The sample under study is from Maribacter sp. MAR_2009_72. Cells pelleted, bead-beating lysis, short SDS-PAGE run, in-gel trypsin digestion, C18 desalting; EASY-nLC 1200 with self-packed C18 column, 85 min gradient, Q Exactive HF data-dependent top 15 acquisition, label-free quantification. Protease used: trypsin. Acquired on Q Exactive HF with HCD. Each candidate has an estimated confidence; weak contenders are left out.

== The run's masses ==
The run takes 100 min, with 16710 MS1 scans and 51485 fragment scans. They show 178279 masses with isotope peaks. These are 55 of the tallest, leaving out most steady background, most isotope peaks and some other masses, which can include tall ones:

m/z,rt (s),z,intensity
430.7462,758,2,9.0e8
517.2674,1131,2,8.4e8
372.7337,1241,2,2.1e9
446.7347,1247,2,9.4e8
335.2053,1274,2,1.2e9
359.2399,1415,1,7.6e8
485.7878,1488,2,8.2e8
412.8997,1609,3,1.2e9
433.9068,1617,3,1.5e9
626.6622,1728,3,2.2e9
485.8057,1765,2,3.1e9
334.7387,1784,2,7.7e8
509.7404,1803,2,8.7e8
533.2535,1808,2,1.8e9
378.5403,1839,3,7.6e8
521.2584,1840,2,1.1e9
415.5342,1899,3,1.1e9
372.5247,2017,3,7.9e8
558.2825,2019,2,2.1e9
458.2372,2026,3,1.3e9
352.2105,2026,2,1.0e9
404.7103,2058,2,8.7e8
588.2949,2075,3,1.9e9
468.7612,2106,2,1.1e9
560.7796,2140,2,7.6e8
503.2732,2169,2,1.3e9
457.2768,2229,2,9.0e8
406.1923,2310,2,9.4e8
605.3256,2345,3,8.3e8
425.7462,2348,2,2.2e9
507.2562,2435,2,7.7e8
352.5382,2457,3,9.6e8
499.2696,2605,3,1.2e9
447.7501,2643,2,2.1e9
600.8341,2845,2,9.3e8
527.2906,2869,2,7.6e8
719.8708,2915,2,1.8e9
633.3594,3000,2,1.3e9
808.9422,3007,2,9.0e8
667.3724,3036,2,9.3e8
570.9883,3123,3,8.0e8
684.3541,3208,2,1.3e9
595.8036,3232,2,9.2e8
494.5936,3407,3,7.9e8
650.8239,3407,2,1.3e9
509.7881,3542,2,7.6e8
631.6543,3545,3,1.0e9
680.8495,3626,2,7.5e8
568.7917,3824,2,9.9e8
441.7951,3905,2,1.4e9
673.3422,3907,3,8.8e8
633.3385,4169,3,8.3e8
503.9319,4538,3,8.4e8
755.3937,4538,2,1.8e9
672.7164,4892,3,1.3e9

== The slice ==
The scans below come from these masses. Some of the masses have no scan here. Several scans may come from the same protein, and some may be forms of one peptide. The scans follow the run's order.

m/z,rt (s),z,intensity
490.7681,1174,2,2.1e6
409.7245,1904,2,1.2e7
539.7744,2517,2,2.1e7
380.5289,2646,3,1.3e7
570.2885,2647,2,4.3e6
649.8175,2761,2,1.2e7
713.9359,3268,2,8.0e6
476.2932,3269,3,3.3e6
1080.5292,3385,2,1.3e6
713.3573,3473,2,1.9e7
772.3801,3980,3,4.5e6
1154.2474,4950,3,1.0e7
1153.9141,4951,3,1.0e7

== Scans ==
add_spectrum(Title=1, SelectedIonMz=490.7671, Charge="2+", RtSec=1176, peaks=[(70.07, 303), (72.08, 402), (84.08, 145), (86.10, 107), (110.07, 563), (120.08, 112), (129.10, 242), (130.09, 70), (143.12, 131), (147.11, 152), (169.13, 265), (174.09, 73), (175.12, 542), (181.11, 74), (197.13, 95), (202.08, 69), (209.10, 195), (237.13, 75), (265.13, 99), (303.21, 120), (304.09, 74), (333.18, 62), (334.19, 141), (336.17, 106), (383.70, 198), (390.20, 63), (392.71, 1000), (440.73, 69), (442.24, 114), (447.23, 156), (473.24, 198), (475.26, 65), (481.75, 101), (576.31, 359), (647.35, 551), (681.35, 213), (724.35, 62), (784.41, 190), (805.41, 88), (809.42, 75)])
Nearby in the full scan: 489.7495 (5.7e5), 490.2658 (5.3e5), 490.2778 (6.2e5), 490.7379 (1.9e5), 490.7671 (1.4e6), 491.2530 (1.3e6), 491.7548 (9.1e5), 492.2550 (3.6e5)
Peptide: PVHATSVNR
Assignment confidence: confident
Peaks accounted for: 70.07 (Imm-P), 72.08 (Imm-V), 110.07 (Imm-H), 169.13 (a2), 175.12 (y1), 181.11 (int. HA-CO), 197.13 (b2), 209.10 (int. HA), 237.13 (int. VH), 334.19 (b3), 383.70 (y7-H2O^2+), 392.71 (y7^2+), 442.24 (y8^2+), 475.26 (y4), 576.31 (y5), 647.35 (y6), 784.41 (y7)

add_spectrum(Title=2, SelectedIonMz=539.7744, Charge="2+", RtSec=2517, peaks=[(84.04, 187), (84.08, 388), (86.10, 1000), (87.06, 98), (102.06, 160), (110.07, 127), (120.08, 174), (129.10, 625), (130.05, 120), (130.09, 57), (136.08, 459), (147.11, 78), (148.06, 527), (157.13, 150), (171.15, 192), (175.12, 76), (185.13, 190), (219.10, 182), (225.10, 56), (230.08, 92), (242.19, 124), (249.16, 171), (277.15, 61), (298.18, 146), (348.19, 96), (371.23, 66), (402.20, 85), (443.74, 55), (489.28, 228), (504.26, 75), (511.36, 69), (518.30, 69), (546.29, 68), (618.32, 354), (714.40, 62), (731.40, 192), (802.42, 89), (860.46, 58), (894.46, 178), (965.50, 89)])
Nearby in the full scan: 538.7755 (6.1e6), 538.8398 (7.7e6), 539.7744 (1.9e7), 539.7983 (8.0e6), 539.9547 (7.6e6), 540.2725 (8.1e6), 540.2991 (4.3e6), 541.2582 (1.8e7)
Peptide: LKEFLDNAE
Assignment confidence: confident
From: Cell division protein FtsA (ftsA, A0A1H4JFH8, Maribacter dokdonensis)
Peaks accounted for: 84.04 (Imm-E-H2O), 84.08 (Imm-K-NH3), 86.10 (Imm-L/I), 87.06 (Imm-N), 102.06 (Imm-E), 120.08 (Imm-F), 130.05 (y1-H2O), 148.06 (y1), 219.10 (y2), 242.19 (b2), 371.23 (b3), 518.30 (b4), 860.46 (b7)

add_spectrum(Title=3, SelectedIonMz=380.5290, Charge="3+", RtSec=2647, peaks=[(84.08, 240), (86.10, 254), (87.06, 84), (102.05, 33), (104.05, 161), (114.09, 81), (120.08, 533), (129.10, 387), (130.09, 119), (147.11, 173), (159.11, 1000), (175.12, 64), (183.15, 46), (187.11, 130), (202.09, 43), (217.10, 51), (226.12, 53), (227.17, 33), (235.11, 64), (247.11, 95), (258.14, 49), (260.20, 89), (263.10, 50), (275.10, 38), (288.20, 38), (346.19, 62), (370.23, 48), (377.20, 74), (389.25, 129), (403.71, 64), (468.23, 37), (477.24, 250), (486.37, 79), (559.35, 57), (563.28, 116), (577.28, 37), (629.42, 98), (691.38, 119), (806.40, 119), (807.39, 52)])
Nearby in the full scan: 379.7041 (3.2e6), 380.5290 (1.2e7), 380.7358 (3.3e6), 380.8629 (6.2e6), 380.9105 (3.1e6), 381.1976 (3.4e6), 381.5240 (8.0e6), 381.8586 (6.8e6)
Peptide: SVFDKWTEK
Assignment confidence: confident
From: Cell division protein FtsA (ftsA, A0A1H4JFH8, Maribacter dokdonensis)
Peaks accounted for: 84.08 (Imm-K-NH3), 102.05 (Imm-E), 120.08 (Imm-F), 129.10 (y1-H2O), 130.09 (y1-NH3), 147.11 (y1), 159.11 (a2), 187.11 (b2), 235.11 (int. FD-CO), 258.14 (y2-H2O), 263.10 (int. FD), 346.19 (y5^2+), 377.20 (y3), 403.71 (y6^2+), 468.23 (y7-H2O^2+), 477.24 (y7^2+), 563.28 (y4), 577.28 (int. FDKW), 691.38 (y5), 806.40 (y6)

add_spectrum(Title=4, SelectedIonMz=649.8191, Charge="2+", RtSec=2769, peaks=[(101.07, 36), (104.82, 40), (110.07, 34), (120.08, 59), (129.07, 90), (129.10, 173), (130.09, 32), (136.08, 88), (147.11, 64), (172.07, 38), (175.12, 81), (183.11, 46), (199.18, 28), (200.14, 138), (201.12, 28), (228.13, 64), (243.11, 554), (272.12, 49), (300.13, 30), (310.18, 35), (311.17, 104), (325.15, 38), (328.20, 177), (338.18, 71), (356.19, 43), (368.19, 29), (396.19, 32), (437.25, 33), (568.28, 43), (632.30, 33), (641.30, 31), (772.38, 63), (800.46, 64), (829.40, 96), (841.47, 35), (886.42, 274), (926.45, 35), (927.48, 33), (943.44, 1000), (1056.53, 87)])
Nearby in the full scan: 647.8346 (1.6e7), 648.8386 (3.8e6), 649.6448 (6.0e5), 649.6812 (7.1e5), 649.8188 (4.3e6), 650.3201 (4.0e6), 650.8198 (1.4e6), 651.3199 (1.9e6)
Peptide: AGNIGGGGFMVYR
Assignment confidence: probable
Could also be: AGNLGGGGFMVYR, unlikely
The sequence fits with Ile and with Leu.
From: Glutathione hydrolase proenzyme (SAMN05192545_1225, A0ABY0UAE7, Maribacter dokdonensis)
Peaks accounted for, assuming the first: 101.07 (a2), 120.08 (Imm-F), 129.07 (b2), 136.08 (Imm-Y), 172.07 (int. GN), 175.12 (y1), 200.14 (int. NI-CO), 228.13 (int. NI), 243.11 (b3), 328.20 (a4), 338.18 (y2), 356.19 (b4), 396.19 (b5-NH3), 437.25 (y3), 568.28 (y4), 641.30 (prec-NH3^2+), 772.38 (y6), 829.40 (y7), 886.42 (y8), 943.44 (y9), 1056.53 (y10)

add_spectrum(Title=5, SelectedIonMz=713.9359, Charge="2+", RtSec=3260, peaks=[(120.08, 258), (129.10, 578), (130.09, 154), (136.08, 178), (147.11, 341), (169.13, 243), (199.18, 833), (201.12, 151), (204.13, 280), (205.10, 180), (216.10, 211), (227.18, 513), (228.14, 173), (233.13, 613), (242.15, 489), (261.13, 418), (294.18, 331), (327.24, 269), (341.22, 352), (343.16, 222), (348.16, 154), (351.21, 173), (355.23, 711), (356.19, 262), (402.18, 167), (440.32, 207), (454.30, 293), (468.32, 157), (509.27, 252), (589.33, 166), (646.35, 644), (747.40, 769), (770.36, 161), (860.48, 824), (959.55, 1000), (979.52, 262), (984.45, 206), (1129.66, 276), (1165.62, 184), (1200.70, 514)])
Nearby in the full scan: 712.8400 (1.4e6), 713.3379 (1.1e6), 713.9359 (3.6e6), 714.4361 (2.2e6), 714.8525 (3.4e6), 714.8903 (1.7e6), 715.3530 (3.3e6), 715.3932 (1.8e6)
Peptide: LIAGIVLTGGGSQLK
Assignment confidence: confident
From: Cell division protein FtsA (ftsA, A0A1H4JFH8, Maribacter dokdonensis)
Peaks accounted for: 129.10 (y1-H2O), 130.09 (y1-NH3), 147.11 (y1), 199.18 (a2), 216.10 (int. SQ), 227.18 (b2), 242.15 (int. QL), 327.24 (a4), 341.22 (int. AGIV), 355.23 (b4), 440.32 (a5), 468.32 (b5), 589.33 (y6), 646.35 (y7), 747.40 (y8), 860.48 (y9), 959.55 (y10), 1129.66 (y12), 1200.70 (y13)

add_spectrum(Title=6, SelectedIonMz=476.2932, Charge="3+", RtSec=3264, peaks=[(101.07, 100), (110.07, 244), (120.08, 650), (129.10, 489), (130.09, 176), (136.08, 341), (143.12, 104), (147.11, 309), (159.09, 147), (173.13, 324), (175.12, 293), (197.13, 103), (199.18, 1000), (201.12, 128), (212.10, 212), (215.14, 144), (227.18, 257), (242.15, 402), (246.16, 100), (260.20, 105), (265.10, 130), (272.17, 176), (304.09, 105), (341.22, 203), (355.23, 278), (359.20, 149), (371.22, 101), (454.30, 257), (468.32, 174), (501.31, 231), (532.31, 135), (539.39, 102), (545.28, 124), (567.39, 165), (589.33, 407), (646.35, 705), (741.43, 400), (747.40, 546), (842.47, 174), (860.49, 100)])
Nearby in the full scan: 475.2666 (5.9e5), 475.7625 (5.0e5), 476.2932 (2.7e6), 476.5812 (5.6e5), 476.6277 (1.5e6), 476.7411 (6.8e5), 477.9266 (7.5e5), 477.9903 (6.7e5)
The same neutral mass as scan 5, in a different charge state and at about the same time. The peaks in common include that scan's b2, b4, b5, y1, y6, y7, y8 and y9.
Peptide: LIAGIVLTGGGSQLK
Assignment confidence: confident
From: Cell division protein FtsA (ftsA, A0A1H4JFH8, Maribacter dokdonensis)
Peaks accounted for: 101.07 (Imm-Q), 129.10 (y1-H2O), 130.09 (y1-NH3), 147.11 (y1), 197.13 (int. LT-H2O), 199.18 (a2), 215.14 (int. LT), 227.18 (b2), 242.15 (int. QL), 260.20 (y2), 341.22 (int. AGIV), 355.23 (b4), 468.32 (b5), 532.31 (y5), 539.39 (a6), 567.39 (b6), 589.33 (y6), 646.35 (y7), 747.40 (y8), 842.47 (y9-H2O), 860.49 (y9)

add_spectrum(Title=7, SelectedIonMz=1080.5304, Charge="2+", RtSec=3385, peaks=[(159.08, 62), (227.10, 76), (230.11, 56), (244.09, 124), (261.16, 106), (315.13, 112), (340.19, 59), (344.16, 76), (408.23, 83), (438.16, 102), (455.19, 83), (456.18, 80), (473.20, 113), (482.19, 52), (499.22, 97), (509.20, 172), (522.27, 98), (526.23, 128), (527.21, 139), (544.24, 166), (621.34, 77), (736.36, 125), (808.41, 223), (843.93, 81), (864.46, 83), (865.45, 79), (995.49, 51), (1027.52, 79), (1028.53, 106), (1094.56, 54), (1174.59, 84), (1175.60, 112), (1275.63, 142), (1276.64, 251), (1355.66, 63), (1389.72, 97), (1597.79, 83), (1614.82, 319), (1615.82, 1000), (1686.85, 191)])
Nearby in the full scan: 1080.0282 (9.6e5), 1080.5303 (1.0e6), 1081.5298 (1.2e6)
Peptide: TGANEAPEITFYKDVNFGGK isolated at M+2
Assignment confidence: confident
From: DUF2911 domain-containing protein (SAMN05192540_2098, A0A1H4NY75, Maribacter dokdonensis)
Peaks accounted for: 159.08 (b2), 227.10 (int. PE), 230.11 (b3), 244.09 (int. NE), 261.16 (y3), 315.13 (int. ANE), 340.19 (int. PEI), 344.16 (b4), 408.23 (y4), 455.19 (b5-H2O), 456.18 (b5-NH3), 473.20 (b5), 522.27 (y5), 526.23 (b6-H2O), 527.21 (b6-NH3), 544.24 (b6), 621.34 (y6), 736.36 (y7), 864.46 (y8), 1027.52 (y9), 1028.53 (y9 isotope), 1174.59 (y10), 1175.60 (y10 isotope), 1275.63 (y11), 1276.64 (y11 isotope), 1597.79 (y14-NH3), 1614.82 (y14), 1615.82 (y14 isotope)

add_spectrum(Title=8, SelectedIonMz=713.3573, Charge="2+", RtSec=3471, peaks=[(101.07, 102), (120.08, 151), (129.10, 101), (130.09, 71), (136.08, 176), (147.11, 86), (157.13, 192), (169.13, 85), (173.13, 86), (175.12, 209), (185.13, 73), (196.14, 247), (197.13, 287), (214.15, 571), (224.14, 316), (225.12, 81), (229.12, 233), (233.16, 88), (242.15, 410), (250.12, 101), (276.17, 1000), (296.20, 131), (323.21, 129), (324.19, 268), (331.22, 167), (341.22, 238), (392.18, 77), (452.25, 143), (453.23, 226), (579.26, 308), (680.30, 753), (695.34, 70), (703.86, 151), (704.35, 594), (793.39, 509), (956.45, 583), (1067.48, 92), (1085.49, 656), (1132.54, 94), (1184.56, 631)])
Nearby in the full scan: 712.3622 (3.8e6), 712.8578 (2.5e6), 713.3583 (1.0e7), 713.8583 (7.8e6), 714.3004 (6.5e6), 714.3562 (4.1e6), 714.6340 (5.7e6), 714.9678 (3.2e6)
Peptide: QLVEYITGMDTR
Assignment confidence: confident
From: Cell division protein FtsA (ftsA, A0A1H4JFH8, Maribacter dokdonensis)
Peaks accounted for: 101.07 (a1), 136.08 (Imm-Y), 175.12 (y1), 214.15 (a2), 224.14 (b2-H2O), 225.12 (b2-NH3), 229.12 (int. VE), 242.15 (b2), 276.17 (y2), 323.21 (b3-H2O), 324.19 (b3-NH3), 341.22 (b3), 392.18 (int. VEY), 452.25 (b4-H2O), 453.23 (b4-NH3), 579.26 (y5), 680.30 (y6), 704.35 (prec-H2O^2+), 793.39 (y7), 956.45 (y8), 1067.48 (y9-H2O), 1085.49 (y9), 1132.54 (b10-H2O), 1184.56 (y10)

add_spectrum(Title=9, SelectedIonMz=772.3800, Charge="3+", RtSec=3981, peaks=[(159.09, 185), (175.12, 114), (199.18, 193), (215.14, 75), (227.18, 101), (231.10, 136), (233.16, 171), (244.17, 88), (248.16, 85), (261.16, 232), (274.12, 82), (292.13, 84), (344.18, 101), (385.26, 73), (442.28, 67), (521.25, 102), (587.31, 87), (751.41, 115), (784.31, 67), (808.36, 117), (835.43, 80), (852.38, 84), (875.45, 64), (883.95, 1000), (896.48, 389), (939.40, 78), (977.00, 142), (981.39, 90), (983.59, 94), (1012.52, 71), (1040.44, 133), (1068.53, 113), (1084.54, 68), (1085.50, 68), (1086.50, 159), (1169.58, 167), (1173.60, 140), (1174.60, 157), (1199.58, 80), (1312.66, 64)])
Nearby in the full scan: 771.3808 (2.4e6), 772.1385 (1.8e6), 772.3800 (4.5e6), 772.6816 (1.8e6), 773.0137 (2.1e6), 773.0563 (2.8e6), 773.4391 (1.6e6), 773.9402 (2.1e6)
Peptide: FGSAWPGENRDN[Deamidated]EIVSIPGLR
Assignment confidence: possible
Could also be: FGSAWPGEN[Deamidated]RDNEIVSIPGLR, unlikely
The site of the modification is ambiguous.
From: Cell division protein FtsA (ftsA, A0A1H4JFH8, Maribacter dokdonensis)
Peaks accounted for, assuming the first: 159.09 (Imm-W), 175.12 (y1), 274.12 (b3-H2O), 292.13 (b3), 442.28 (y4), 835.43 (y15^2+), 875.45 (y16-NH3^2+), 883.95 (y16^2+), 977.00 (y17^2+), 983.59 (y9), 1012.52 (y18^2+), 1084.54 (y20^2+), 1085.50 (b10-NH3)

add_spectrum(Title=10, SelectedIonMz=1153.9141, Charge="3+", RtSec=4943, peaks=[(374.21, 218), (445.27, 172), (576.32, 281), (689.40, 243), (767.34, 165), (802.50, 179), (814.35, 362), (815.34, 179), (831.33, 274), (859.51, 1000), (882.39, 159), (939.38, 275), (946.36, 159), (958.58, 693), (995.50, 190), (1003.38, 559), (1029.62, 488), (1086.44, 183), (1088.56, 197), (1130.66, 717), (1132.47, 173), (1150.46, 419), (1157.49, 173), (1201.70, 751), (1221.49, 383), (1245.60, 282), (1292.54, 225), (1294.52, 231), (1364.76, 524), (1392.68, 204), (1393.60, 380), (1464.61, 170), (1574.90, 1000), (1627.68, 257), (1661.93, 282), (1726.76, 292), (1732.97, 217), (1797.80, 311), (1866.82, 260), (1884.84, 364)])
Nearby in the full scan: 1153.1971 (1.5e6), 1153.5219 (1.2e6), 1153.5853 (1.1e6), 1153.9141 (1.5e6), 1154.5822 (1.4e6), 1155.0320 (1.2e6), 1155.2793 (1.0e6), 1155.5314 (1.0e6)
Peptide: IGYPNEHLAGDSDEEVASPLYATAVGLLMNAIK isolated at M+1
Assignment confidence: probable
From: Cell division protein FtsA (ftsA, A0A1H4JFH8, Maribacter dokdonensis)
Peaks accounted for: 374.21 (int. PLY), 445.27 (y4), 576.32 (y5), 689.40 (y6), 802.50 (y7), 814.35 (b15^2+), 859.51 (y8), 958.58 (y9), 995.50 (b9), 1029.62 (y10), 1130.66 (y11), 1201.70 (y12), 1364.76 (y13), 1574.90 (y15), 1627.68 (b15), 1661.93 (y16), 1726.76 (b16), 1732.97 (y17), 1797.80 (b17), 1866.82 (b18-H2O), 1884.84 (b18)

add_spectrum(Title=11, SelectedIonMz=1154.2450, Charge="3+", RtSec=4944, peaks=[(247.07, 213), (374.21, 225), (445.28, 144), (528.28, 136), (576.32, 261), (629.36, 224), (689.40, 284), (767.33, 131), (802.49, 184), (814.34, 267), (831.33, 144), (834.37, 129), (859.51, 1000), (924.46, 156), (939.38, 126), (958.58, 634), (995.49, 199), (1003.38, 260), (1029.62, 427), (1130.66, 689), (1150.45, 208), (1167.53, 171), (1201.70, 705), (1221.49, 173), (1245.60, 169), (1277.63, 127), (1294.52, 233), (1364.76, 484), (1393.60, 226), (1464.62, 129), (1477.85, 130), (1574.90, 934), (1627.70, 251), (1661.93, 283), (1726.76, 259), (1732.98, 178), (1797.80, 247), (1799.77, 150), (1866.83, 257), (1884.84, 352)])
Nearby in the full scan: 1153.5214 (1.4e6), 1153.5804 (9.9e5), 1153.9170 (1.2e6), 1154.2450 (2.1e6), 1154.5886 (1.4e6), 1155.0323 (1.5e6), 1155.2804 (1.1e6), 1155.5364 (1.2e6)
Peptide: IGYPNEHLAGDSDEEVASPLYATAVGLLMNAIK isolated at M+2
Assignment confidence: confident
From: Cell division protein FtsA (ftsA, A0A1H4JFH8, Maribacter dokdonensis)
Peaks accounted for: 374.21 (int. PLY), 445.28 (y4), 576.32 (y5), 689.40 (y6), 802.49 (y7), 814.34 (b15^2+), 859.51 (y8), 924.46 (b8), 958.58 (y9), 995.49 (b9), 1029.62 (y10), 1130.66 (y11), 1167.53 (b11), 1201.70 (y12), 1364.76 (y13), 1477.85 (y14), 1574.90 (y15), 1627.70 (b15), 1661.93 (y16), 1726.76 (b16), 1732.98 (y17), 1797.80 (b17), 1866.83 (b18-H2O), 1884.84 (b18)

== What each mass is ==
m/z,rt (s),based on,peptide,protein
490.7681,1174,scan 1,PVHATSVNR,-
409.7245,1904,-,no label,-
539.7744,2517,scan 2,LKEFLDNAE,ftsA
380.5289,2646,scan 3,SVFDKWTEK,ftsA
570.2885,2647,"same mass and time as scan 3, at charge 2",SVFDKWTEK,ftsA
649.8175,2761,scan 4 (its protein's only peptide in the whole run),AGNIGGGGFMVYR,Glutathione hydrolase proenzyme (A0ABY0UAE7) (rests on one peptide)
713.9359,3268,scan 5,LIAGIVLTGGGSQLK,ftsA
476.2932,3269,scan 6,LIAGIVLTGGGSQLK,ftsA
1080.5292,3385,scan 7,TGANEAPEITFYKDVNFGGK isolated at M+2,DUF2911 domain-containing protein (A0A1H4NY75)
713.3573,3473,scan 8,QLVEYITGMDTR,ftsA
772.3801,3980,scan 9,FGSAWPGENRDN[Deamidated]EIVSIPGLR (site uncertain),ftsA
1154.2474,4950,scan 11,IGYPNEHLAGDSDEEVASPLYATAVGLLMNAIK isolated at M+2,ftsA
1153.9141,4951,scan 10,IGYPNEHLAGDSDEEVASPLYATAVGLLMNAIK isolated at M+1,ftsA

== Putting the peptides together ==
- Scans 2, 3, 5, 6, 8, 9, 10 and 11: 6 peptides of Cell division protein FtsA (ftsA, A0A1H4JFH8, Maribacter dokdonensis). These scans cover residues 260-280, 323-337, 341-385 and 427-444 of its 444 residues.